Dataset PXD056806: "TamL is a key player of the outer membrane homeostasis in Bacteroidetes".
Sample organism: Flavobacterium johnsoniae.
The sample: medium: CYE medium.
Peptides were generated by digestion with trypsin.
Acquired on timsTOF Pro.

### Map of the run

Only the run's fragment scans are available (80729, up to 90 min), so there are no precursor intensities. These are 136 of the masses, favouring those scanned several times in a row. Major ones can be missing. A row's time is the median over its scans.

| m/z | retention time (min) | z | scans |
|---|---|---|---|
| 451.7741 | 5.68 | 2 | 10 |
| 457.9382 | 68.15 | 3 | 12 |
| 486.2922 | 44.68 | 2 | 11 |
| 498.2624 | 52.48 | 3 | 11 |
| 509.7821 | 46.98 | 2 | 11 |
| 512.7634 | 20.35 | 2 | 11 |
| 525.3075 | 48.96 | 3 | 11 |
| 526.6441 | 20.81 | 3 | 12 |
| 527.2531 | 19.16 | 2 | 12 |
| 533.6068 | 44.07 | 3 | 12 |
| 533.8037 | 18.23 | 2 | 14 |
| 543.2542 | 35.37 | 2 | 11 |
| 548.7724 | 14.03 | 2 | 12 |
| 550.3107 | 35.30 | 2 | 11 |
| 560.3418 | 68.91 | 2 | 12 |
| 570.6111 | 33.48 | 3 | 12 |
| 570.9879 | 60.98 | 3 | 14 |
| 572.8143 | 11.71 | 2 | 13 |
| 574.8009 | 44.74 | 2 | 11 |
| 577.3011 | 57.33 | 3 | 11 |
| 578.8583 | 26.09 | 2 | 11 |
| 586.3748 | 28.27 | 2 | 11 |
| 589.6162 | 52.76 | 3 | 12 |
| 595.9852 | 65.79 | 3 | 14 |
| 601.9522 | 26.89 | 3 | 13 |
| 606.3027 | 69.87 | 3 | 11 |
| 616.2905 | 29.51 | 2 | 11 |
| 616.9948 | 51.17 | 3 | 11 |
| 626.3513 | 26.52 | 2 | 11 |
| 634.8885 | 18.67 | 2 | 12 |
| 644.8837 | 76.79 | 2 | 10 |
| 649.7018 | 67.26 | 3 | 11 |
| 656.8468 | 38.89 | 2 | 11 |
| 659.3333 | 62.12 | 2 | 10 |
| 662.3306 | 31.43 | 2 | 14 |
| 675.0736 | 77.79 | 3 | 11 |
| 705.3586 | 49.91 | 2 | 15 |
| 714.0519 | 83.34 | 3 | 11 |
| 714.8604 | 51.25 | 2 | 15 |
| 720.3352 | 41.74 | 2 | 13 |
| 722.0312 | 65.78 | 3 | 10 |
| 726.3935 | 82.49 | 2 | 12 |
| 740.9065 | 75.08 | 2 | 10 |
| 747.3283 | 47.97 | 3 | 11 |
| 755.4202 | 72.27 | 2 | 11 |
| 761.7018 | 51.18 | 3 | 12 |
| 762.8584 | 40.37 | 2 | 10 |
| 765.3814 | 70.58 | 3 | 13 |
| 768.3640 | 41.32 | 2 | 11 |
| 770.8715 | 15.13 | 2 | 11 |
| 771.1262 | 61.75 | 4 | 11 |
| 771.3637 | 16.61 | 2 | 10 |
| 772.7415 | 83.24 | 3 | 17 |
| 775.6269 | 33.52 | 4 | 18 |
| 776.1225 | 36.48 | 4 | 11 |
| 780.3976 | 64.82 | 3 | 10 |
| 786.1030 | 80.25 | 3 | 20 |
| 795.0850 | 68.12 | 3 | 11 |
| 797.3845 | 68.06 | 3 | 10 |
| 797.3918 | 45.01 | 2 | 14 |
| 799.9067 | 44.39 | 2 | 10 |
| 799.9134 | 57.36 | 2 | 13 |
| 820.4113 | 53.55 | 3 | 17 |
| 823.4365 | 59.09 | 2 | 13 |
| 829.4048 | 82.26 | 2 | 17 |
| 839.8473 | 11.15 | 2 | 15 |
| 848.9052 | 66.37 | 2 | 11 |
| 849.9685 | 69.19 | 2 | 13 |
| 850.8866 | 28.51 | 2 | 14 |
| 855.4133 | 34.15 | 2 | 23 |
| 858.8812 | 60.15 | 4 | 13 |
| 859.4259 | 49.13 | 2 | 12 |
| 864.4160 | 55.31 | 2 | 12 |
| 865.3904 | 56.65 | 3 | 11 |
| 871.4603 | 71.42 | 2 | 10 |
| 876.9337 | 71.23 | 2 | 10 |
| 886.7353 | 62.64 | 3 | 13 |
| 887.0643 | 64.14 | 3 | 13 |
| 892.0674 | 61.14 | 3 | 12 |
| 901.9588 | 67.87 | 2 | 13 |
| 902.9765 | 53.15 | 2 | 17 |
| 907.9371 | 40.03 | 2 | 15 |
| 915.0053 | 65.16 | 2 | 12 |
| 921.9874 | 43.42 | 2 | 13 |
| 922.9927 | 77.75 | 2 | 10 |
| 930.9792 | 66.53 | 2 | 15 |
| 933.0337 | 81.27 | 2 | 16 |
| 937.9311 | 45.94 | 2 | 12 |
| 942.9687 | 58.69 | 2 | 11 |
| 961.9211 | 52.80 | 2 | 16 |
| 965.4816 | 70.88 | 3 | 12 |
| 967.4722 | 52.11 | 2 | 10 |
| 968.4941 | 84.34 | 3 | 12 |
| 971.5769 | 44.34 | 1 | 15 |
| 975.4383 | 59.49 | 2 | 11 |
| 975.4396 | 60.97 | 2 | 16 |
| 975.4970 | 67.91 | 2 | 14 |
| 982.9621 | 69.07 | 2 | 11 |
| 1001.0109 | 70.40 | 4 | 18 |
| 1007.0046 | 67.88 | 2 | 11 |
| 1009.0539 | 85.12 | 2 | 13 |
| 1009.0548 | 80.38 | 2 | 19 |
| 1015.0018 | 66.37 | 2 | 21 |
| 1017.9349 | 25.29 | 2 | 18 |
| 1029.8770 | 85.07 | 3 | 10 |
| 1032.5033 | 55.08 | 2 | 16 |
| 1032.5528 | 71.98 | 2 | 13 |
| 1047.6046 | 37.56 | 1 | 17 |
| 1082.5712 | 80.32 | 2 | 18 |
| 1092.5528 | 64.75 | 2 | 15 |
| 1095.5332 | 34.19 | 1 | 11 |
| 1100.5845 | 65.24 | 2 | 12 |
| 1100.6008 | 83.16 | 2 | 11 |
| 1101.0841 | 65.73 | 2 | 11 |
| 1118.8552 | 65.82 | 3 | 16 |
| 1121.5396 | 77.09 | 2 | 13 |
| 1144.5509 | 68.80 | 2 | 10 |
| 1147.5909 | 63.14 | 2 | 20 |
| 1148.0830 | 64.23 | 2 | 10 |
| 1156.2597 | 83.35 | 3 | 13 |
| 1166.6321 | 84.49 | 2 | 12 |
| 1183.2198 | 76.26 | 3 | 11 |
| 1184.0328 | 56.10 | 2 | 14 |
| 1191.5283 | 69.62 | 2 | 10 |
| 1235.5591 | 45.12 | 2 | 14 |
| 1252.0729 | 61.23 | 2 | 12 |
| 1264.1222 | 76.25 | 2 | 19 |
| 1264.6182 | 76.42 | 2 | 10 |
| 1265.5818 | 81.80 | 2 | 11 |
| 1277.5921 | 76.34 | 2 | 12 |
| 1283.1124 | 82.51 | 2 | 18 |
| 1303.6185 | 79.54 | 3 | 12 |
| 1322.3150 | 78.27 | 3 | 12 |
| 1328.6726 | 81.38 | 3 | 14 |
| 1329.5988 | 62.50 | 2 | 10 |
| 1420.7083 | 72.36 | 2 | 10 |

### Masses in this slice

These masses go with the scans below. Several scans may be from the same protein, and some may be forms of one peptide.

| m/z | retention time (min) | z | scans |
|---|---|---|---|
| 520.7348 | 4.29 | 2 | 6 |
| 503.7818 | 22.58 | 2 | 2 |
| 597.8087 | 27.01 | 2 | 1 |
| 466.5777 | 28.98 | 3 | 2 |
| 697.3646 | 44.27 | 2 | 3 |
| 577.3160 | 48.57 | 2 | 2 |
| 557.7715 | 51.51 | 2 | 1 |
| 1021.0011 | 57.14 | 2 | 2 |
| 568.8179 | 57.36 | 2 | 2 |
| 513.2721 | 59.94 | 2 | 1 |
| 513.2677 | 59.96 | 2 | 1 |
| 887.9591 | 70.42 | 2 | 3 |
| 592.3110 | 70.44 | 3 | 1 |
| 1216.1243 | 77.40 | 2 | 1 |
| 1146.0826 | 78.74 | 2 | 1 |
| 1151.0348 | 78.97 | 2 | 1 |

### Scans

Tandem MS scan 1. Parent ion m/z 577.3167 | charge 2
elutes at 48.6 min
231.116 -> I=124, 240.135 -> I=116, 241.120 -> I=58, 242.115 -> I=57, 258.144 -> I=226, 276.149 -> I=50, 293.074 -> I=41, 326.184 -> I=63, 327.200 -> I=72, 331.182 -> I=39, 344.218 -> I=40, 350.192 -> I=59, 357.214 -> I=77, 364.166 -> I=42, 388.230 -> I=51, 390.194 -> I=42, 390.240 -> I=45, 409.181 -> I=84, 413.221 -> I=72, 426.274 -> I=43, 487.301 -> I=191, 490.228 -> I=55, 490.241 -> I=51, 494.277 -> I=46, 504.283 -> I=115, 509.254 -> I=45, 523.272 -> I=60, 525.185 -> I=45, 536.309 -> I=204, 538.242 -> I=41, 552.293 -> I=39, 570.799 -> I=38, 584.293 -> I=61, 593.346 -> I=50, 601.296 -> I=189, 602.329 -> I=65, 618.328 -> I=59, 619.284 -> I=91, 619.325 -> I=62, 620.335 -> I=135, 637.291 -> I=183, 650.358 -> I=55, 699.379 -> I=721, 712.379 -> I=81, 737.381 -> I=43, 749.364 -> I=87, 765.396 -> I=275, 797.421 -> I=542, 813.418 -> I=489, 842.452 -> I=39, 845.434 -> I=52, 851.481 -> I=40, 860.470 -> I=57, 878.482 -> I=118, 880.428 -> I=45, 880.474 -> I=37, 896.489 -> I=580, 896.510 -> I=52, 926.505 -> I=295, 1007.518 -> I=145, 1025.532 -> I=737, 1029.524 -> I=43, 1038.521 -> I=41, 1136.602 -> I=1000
Peaks accounted for:
mz,ion
1025.532,y(8)+
896.489,y(7)+
797.421,y(6)+
765.396,b(6)+
258.144,b(2)+
536.309,y(4)+
601.296,b(5)-NH3+
1007.518,b(8)+
878.482,b(7)+
240.135,b(2)-H2O+
504.283,b(4)+
357.214,b(3)+
618.328,b(5)+
241.120,b(2)-NH3+
860.470,b(7)-H2O+
490.228,int. EVFN
650.358,y(5)+
Proposed peptides:
1) KEVFNFIEK 99%

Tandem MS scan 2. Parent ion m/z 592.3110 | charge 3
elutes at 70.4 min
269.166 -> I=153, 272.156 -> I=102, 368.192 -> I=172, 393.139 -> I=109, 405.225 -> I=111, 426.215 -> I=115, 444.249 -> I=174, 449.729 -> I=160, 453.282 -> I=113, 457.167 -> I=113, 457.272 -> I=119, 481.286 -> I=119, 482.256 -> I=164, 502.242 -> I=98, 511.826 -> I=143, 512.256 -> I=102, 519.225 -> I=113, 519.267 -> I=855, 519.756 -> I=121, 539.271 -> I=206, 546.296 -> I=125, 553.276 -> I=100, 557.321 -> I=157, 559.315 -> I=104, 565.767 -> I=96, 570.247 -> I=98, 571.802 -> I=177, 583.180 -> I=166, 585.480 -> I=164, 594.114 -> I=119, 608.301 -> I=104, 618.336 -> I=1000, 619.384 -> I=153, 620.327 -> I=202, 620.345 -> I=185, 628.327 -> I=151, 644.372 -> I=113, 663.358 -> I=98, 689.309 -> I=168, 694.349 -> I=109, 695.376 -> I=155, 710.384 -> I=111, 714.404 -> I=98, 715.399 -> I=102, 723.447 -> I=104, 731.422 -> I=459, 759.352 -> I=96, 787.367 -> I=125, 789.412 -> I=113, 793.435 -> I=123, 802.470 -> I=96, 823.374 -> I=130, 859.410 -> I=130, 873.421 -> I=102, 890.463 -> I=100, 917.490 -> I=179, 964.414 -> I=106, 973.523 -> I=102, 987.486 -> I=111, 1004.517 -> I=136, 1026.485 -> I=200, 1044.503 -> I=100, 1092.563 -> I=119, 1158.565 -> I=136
Peaks accounted for:
mz,ion
618.336,y(5)+
519.267,y(4)+
731.422,y(6)+
1026.485,b(12)-H2O+
917.490,y(8)+
368.192,b(5)-H2O+
1004.517,y(9)+
481.286,b(6)-H2O+
405.225,y(3)+
987.486,y(9)-NH3+
1044.503,b(12)+
502.242,y(4)-NH3+
714.404,y(6)-NH3+
802.470,y(7)+
Proposed peptides:
1) GGAVTLGQSSDALVNMVR 90%

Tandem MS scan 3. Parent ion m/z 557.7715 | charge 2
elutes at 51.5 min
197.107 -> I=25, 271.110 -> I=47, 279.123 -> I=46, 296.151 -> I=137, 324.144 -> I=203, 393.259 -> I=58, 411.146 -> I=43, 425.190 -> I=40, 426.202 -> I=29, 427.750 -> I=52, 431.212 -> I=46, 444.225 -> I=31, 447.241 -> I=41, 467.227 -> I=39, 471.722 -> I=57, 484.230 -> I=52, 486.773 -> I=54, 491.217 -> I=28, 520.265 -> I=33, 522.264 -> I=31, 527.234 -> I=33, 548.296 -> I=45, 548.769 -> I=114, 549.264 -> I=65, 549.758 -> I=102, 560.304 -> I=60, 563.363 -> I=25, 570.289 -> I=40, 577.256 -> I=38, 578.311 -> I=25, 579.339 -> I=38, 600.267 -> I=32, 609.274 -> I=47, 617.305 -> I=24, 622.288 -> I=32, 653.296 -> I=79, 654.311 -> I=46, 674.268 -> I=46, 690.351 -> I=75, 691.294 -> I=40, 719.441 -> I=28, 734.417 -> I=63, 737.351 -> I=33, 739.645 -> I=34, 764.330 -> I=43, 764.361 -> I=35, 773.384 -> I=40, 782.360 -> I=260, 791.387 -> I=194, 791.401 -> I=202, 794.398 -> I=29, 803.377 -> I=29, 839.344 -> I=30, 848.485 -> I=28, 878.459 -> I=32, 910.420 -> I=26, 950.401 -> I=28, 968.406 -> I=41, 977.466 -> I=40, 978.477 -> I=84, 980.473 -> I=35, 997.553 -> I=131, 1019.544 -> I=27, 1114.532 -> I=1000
Peaks accounted for:
mz,ion
324.144,b(2)+
791.387,y(6)+
296.151,a(2)+
548.769,precursor-H2O++
653.296,b(5)+
690.351,y(5)+
764.330,b(6)-H2O+
968.406,b(7)+
425.190,b(3)+
773.384,y(6)-H2O+
977.466,y(7)+
577.256,y(4)+
520.265,b(4)-H2O+
444.225,y(3)-H2O+
950.401,b(7)-H2O+
Proposed peptides:
1) HWTLDEWK 99%

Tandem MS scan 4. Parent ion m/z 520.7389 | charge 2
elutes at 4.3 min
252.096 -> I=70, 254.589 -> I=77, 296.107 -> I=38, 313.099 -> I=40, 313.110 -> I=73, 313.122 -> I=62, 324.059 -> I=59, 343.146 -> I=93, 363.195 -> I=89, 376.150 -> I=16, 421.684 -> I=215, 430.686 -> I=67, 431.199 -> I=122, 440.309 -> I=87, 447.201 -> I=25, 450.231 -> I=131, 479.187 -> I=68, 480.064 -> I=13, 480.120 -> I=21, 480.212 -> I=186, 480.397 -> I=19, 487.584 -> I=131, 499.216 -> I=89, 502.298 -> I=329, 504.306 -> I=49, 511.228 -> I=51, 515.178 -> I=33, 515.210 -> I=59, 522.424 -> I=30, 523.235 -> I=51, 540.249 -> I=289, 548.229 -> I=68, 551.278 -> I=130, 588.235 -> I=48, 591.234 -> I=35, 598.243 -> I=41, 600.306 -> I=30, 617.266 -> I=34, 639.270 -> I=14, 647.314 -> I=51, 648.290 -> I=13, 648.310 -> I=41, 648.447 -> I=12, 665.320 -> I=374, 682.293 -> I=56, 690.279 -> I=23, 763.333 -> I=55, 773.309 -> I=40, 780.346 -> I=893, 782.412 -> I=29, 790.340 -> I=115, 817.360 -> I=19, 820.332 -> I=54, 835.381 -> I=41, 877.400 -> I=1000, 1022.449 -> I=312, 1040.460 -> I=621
Peaks accounted for:
mz,ion
877.400,y(8)+
780.346,y(7)+
1040.460,precursor+
665.320,y(6)+
450.231,y(4)+
551.278,y(5)+
363.195,y(3)+
430.686,y(8)-NH3++
515.210,int. PDNTS
647.314,y(6)-H2O+
591.234,b(5)+
376.150,b(3)+
648.290,y(6)-NH3+
Proposed peptides:
1) YPDNTSTSR 99%

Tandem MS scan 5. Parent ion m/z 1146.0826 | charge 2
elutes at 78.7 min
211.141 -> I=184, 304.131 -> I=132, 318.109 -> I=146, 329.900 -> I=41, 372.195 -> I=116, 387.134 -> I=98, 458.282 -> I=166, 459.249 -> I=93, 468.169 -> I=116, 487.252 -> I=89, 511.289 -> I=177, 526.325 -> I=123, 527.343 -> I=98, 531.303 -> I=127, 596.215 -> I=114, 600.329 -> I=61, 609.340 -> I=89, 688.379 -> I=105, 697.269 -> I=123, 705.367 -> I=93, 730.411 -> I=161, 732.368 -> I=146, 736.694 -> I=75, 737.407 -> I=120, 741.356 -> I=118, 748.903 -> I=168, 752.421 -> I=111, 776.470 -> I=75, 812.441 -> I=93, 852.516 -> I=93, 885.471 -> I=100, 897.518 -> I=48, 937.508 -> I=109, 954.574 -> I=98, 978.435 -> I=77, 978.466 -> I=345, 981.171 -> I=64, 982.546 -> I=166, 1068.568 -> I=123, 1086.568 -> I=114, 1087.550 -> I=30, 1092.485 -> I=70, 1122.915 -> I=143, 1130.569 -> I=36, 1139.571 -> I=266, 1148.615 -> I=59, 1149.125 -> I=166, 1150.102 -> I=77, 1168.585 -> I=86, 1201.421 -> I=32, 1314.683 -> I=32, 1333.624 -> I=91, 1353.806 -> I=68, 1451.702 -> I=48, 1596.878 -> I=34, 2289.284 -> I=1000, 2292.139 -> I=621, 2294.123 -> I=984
Peaks accounted for:
mz,ion
978.466,y(9)+
697.269,y(6)+
1068.568,b(10)-H2O+
468.169,y(4)+
1086.568,b(10)+
1092.485,y(10)+
1451.702,y(13)+
Proposed peptides:
1) VFPIPTNAM[Oxidation]VLNPALTQNDGY 90%

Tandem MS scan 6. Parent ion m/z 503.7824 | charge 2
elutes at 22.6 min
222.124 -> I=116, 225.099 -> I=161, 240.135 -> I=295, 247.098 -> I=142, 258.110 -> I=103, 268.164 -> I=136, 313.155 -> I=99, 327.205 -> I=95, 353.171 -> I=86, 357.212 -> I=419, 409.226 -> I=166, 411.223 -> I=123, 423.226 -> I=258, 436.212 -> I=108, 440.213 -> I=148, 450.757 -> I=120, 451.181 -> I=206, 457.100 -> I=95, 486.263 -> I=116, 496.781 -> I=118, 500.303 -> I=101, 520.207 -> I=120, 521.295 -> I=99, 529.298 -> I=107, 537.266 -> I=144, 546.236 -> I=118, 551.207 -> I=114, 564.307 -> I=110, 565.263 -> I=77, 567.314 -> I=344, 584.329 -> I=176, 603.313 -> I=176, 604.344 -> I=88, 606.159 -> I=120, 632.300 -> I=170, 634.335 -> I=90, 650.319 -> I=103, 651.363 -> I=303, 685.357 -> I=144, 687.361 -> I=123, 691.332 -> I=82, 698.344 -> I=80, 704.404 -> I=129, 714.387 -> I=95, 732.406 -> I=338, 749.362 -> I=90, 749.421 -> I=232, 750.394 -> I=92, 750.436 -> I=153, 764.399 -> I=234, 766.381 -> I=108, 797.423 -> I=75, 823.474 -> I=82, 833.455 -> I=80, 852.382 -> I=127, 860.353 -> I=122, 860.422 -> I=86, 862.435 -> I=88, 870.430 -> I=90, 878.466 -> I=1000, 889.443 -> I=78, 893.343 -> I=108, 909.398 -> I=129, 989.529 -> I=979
Peaks accounted for:
mz,ion
878.466,y(7)+
357.212,b(3)+
567.314,b(5)-NH3+
732.406,y(6)-NH3+
240.135,b(2)-H2O+
423.226,y(3)+
749.421,y(6)+
584.329,b(5)+
537.266,y(4)+
327.205,int. VIN
714.387,b(6)-NH3+
Proposed peptides:
1) KEVINFEK 95%

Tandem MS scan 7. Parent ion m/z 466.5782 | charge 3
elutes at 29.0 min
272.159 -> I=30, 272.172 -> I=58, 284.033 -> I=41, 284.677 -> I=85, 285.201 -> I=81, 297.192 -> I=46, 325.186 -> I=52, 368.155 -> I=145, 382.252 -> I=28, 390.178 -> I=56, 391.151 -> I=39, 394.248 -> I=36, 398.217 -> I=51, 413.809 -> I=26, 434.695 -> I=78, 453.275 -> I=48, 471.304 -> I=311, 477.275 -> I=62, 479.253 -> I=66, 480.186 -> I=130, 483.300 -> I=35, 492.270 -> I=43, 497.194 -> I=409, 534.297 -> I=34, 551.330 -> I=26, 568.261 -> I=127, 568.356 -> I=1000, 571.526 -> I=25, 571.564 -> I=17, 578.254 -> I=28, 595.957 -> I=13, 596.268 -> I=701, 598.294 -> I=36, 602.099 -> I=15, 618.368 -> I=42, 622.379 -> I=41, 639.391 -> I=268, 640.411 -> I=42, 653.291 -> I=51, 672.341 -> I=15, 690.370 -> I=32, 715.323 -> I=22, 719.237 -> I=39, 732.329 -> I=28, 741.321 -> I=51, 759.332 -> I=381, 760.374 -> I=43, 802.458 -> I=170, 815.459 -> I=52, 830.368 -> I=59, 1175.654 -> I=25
Peaks accounted for: none
Proposed peptides: unknown

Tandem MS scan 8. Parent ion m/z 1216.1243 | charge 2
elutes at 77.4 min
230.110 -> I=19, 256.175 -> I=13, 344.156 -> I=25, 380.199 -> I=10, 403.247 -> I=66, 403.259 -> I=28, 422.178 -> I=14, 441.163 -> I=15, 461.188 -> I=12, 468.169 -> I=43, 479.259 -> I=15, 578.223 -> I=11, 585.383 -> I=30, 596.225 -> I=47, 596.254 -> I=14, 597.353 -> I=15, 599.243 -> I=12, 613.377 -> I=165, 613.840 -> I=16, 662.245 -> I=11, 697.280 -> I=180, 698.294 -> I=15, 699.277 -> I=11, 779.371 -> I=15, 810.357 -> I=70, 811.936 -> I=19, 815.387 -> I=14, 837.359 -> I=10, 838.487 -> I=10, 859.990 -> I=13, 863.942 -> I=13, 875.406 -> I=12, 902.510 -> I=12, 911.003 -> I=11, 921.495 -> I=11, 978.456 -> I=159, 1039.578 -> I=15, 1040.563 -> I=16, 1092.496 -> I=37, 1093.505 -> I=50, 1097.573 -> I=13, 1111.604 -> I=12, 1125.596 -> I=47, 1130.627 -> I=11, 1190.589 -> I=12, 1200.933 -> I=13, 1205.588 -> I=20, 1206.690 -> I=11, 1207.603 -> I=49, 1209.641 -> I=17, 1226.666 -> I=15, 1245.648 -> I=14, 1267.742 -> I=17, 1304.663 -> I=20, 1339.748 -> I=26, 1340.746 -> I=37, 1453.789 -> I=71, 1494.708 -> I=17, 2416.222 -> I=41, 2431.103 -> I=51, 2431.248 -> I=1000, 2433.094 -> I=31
Relative to scan 5, this peptide measures about 140.08 Da heavier. Recurring here: scan 5's y(4)+, y(6)+, y(9)+ and y(10)+. Moved by the same mass: that scan's b(10)+ to 1226.666 (b(11)+ here).
Peaks accounted for:
mz,ion
2431.248,precursor+
697.280,y(6)+
613.377,b(5)+
978.456,y(9)+
1453.789,b(13)+
810.357,y(7)+
403.247,b(3)+
1093.505,y(10)+ 13C
1207.603,precursor-NH3++
1125.596,b(21)++
596.225,y(5)+
468.169,y(4)+
1092.496,y(10)+
1340.746,b(12)+ 13C
585.383,a(5)+
1339.748,b(12)+
344.156,int. TQN
1205.588,y(11)+
1304.663,y(12)+
1209.641,b(11)-NH3+
613.840,b(11)++
1039.578,b(19)++
1226.666,b(11)+
256.175,b(2)+
578.223,y(5)-H2O+
Proposed peptides:
1) RVFPIPTNAMVLNPALTQNDGY 99%

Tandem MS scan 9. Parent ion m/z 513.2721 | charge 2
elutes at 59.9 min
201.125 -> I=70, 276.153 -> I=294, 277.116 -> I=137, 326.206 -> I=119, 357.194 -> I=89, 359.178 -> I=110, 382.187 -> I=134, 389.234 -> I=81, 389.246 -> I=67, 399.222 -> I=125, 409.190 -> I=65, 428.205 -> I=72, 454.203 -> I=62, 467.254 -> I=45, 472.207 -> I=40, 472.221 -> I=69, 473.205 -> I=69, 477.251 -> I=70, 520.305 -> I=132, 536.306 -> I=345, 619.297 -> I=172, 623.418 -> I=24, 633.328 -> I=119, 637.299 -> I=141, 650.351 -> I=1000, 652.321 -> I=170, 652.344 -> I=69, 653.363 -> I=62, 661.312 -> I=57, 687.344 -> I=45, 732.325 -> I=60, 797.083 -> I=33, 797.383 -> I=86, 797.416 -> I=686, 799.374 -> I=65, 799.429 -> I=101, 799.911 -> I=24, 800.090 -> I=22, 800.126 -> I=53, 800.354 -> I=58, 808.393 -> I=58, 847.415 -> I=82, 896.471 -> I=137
Compared with scan 1, this peptide measures about 128.09 Da lighter. Shared peaks include that scan's y(4)+, y(5)+, y(6)+ and y(7)+. Moved by the same mass: scan 1's b(6)+ to 637.299 (b(5)+ here).
Peaks accounted for:
mz,ion
650.351,y(5)+
797.416,y(6)+
536.306,y(4)+
276.153,y(2)+
619.297,b(5)-H2O+
637.299,b(5)+
896.471,y(7)+
633.328,y(5)-NH3+
389.234,y(3)+
201.125,a(2)+
472.221,b(4)-H2O+
473.205,b(4)-NH3+
Proposed peptides:
1) EVFNFIEK 99%

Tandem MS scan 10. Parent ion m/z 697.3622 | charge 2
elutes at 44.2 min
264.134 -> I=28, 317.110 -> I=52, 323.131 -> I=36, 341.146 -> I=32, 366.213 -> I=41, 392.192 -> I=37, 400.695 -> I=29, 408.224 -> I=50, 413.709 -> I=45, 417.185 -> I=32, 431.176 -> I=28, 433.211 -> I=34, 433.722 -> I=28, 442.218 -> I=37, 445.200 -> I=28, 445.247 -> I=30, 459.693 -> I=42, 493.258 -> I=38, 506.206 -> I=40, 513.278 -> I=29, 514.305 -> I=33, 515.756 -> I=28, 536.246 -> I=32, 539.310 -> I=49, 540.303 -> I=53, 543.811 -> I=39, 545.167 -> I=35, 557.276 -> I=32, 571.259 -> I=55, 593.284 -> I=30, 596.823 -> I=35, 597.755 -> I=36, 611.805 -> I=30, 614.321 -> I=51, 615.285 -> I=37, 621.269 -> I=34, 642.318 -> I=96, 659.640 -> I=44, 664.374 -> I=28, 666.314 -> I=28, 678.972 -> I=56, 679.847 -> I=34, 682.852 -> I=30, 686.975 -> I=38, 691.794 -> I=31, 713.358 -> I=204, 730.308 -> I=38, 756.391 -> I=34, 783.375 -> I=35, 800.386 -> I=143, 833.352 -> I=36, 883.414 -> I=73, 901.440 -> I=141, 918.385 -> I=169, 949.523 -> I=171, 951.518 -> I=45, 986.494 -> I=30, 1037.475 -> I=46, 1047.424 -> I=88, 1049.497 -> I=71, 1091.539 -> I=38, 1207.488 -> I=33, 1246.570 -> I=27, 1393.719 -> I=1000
Peaks accounted for:
mz,ion
1393.719,precursor+
949.523,y(8)+
317.110,b(3)+
408.224,y(3)+
539.310,y(9)++
596.823,y(10)++
756.391,b(7)+
986.494,b(9)+
445.200,b(4)+
Proposed peptides:
1) SNDKPTIMVFNK 90%

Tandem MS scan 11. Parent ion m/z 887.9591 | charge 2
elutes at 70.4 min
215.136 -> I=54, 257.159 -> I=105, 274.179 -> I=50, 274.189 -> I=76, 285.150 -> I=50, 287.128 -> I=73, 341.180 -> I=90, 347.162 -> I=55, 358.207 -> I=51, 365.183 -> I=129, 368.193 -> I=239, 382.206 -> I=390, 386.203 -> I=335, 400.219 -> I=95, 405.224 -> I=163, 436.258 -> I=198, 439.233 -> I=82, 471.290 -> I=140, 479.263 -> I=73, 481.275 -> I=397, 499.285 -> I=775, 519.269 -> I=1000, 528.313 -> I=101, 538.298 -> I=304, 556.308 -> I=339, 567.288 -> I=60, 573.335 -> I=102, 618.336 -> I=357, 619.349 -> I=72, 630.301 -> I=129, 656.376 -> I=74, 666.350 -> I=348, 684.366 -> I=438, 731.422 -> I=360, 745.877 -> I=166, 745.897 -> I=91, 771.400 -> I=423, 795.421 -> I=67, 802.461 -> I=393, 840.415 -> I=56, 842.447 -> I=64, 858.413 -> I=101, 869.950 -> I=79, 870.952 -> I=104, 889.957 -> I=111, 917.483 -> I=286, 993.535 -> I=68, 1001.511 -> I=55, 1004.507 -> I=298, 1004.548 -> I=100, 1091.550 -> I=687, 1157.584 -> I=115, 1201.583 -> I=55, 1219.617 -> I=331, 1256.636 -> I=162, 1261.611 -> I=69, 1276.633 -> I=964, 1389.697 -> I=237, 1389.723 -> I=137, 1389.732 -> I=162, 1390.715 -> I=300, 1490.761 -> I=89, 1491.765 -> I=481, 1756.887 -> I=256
The same neutral mass as scan 2, at another charge and at about the same time. Recurring here: scan 2's y(3)+, y(4)+, y(5)+, y(6)+, y(7)+, y(8)+ and y(9)+.
Peaks accounted for:
mz,ion
519.269,y(4)+
1276.633,y(12)+
499.285,b(6)+
1091.550,y(10)+
684.366,b(8)+
771.400,b(9)+
481.275,b(6)-H2O+
802.461,y(7)+
731.422,y(6)+
618.336,y(5)+
666.350,b(8)-H2O+
556.308,b(7)+
386.203,b(5)+
1219.617,y(11)+
538.298,b(7)-H2O+
1004.507,y(9)+
917.483,y(8)+
368.193,b(5)-H2O+
745.877,y(14)++
405.224,y(3)+
1256.636,b(14)+
471.290,a(6)+
1389.723,y(13)+
630.301,y(12)-NH3++
1157.584,b(13)+
257.159,y(2)-NH3+
528.313,a(7)+
400.219,int. TLGQ
1490.761,y(14)+
274.189,y(2)+
656.376,a(8)+
795.421,y(15)++
840.415,b(10)-H2O+
1201.583,y(11)-H2O+
358.207,a(5)+
Proposed peptides:
1) GGAVTLGQSSDALVNMVR 99%

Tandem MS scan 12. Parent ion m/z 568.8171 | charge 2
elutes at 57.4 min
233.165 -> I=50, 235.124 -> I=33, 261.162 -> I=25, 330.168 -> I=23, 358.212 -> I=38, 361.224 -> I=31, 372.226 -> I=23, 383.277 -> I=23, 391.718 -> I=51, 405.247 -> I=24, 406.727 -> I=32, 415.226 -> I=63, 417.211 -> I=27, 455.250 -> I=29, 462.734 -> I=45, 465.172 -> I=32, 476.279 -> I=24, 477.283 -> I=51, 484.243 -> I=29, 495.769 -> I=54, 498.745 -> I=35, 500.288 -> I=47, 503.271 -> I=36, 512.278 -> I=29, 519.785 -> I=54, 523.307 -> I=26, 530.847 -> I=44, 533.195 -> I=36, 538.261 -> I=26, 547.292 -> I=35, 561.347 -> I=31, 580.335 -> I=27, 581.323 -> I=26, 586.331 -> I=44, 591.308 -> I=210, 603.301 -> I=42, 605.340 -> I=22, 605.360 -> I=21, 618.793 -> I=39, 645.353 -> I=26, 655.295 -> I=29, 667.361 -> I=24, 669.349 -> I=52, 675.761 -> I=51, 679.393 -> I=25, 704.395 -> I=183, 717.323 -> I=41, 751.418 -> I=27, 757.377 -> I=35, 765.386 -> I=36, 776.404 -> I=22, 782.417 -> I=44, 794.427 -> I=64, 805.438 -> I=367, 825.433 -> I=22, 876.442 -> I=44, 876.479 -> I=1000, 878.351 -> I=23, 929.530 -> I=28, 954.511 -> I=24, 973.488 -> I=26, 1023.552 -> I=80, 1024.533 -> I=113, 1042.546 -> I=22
Peaks accounted for:
mz,ion
876.479,y(8)+
805.438,y(7)+
591.308,y(5)+
704.395,y(6)+
1023.552,y(9)+
415.226,b(4)-H2O+
233.165,a(2)+
358.212,y(3)-NH3+
503.271,y(9)-H2O++
512.278,y(9)++
261.162,b(2)+
476.279,y(4)+
330.168,int. TLD
Proposed peptides:
1) LFATLDTTVR 99%

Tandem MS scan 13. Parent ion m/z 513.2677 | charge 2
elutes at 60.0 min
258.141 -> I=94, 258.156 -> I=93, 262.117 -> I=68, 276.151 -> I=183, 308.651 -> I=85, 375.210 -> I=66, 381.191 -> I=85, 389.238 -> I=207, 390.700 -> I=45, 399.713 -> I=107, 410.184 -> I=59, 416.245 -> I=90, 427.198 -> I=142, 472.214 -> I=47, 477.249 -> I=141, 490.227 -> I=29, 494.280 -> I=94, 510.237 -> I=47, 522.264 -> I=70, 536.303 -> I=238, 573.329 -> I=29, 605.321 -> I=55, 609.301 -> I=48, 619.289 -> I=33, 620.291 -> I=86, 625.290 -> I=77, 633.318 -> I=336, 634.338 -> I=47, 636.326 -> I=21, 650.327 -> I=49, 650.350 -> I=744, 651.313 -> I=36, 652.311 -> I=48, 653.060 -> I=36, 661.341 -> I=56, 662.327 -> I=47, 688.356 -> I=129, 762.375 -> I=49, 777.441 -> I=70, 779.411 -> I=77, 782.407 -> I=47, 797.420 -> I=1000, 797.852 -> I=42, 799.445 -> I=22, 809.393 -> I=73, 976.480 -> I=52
The same precursor as scan 9 and at about the same time. The peaks in common include that scan's y(2)+, y(3)+, y(4)+, y(5)+ and y(6)+.
Peaks accounted for:
mz,ion
797.420,y(6)+
650.350,y(5)+
633.318,y(5)-NH3+
536.303,y(4)+
389.238,y(3)+
276.151,y(2)+
258.141,y(2)-H2O+
779.411,y(6)-H2O+
262.117,int. FN
472.214,b(4)-H2O+
390.700,y(6)-NH3++
619.289,b(5)-H2O+
490.227,b(4)+
Proposed peptides:
1) EVFNFIEK 99%

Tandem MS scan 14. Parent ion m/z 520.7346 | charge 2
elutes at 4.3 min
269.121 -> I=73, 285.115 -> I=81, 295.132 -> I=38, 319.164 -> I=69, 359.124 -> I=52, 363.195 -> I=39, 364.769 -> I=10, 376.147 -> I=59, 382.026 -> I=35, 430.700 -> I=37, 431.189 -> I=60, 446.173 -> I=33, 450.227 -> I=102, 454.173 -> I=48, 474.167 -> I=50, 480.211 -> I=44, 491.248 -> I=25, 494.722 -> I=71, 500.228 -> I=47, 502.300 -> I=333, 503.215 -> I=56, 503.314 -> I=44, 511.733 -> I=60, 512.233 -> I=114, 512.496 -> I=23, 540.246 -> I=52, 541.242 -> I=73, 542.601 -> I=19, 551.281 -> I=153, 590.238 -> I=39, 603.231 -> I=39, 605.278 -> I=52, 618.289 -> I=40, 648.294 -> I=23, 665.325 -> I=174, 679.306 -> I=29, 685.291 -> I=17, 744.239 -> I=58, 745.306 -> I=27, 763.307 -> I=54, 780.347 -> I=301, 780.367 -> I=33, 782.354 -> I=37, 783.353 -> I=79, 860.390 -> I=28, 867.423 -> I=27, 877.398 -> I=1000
Same precursor as scan 4 and at about the same time. Shared peaks include that scan's b(3)+, y(3)+, y(4)+, y(5)+, y(6)+, y(7)+ and y(8)+.
Peaks accounted for:
mz,ion
877.398,y(8)+
780.347,y(7)+
665.325,y(6)+
551.281,y(5)+
512.233,precursor-NH3++
450.227,y(4)+
511.733,precursor-H2O++
376.147,b(3)+
763.307,y(7)-NH3+
363.195,y(3)+
860.390,y(8)-NH3+
648.294,y(6)-NH3+
Proposed peptides:
1) YPDNTSTSR 99%

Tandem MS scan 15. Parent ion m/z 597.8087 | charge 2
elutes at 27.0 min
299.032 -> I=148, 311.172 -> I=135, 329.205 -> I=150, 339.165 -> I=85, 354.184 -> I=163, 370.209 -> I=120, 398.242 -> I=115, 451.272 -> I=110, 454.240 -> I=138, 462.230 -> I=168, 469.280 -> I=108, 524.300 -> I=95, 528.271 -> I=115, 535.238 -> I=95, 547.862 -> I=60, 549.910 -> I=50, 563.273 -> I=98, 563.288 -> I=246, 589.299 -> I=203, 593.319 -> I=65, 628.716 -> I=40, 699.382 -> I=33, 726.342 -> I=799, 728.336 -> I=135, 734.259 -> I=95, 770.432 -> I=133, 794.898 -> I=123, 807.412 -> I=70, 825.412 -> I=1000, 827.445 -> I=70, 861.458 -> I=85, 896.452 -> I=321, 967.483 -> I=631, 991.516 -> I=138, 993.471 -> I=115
Peaks accounted for:
mz,ion
825.412,y(7)+
726.342,y(6)+
967.483,y(9)+
896.452,y(8)+
589.299,precursor-NH3++
462.230,y(4)+
370.209,b(4)+
451.272,b(5)-H2O+
469.280,b(5)+
563.273,y(5)+
807.412,y(7)-H2O+
Proposed peptides:
1) LNAAVYTGTER 99%

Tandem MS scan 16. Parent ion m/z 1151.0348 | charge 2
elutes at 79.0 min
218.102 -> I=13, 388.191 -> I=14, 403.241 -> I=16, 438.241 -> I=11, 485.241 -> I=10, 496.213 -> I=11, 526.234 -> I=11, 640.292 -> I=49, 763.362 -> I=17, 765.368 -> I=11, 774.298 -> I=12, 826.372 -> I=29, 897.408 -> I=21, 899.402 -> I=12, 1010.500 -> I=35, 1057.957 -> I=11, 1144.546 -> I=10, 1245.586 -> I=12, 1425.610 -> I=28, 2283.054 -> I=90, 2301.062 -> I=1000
Peaks accounted for:
mz,ion
2301.062,precursor+
640.292,y(5)+
1010.500,y(8)+
826.372,y(6)+
1425.610,y(12)+
897.408,y(7)+
763.362,b(7)+
388.191,b(4)+
526.234,y(4)+
1144.546,b(11)-H2O+
Proposed peptides:
1) QSATLFDLGNDEIAWNMGYR 90%

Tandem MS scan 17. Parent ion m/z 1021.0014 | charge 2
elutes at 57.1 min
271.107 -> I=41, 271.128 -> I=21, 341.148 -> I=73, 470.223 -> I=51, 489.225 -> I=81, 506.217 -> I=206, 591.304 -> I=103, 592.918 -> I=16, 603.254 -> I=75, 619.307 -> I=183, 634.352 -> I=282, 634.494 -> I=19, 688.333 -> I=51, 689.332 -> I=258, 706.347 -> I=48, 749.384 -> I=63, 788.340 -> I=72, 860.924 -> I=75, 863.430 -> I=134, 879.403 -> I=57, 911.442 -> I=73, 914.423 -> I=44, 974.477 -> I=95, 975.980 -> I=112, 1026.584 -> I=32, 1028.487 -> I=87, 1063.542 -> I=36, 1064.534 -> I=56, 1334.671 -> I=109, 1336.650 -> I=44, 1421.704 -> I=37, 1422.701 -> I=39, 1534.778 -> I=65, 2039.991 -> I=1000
Peaks accounted for: none
Proposed peptides: no peptide assigned

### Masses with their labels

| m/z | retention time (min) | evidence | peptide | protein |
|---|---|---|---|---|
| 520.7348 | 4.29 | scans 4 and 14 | YPDNTSTSR | RagB/SusD domain protein (A5FF76) |
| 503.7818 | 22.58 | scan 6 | KEVINFEK | hflX |
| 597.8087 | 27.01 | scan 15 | LNAAVYTGTER | RagB/SusD domain protein (A5FF76) |
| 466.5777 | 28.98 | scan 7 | unknown | - |
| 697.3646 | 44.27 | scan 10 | SNDKPTIMVFNK | hflX |
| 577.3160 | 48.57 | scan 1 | KEVFNFIEK | RagB/SusD domain protein (A5FF76) |
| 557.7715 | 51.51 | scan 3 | HWTLDEWK | hflX |
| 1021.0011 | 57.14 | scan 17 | unknown | - |
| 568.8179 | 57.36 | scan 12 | LFATLDTTVR | hflX |
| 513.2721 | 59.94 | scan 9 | EVFNFIEK | RagB/SusD domain protein (A5FF76) |
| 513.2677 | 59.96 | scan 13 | EVFNFIEK | RagB/SusD domain protein (A5FF76) |
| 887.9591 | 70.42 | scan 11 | GGAVTLGQSSDALVNMVR | RagB/SusD domain protein (A5FF76) |
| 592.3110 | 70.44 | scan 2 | GGAVTLGQSSDALVNMVR | RagB/SusD domain protein (A5FF76) |
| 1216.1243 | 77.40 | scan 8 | RVFPIPTNAMVLNPALTQNDGY | RagB/SusD domain protein (A5FF76) |
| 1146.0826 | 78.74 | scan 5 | VFPIPTNAM[Oxidation]VLNPALTQNDGY | RagB/SusD domain protein (A5FF76) |
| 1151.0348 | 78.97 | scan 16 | QSATLFDLGNDEIAWNMGYR | RagB/SusD domain protein (A5FF76) |

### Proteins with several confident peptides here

- Scans 1, 2, 4, 5, 8, 9, 11, 13, 14, 15 and 16: 8 peptides of RagB/SusD domain protein (Fjoh_3126, A5FF76). These scans cover residues 178-186, 221-231, 386-405, 410-418, 443-460 and 516-537 of its 537 residues.
- Scans 3, 6, 10 and 12: 4 peptides of GTPase HflX (hflX, A5FKR3). These scans cover residues 4-11, 230-239, 308-319 and 341-348 of its 409 residues.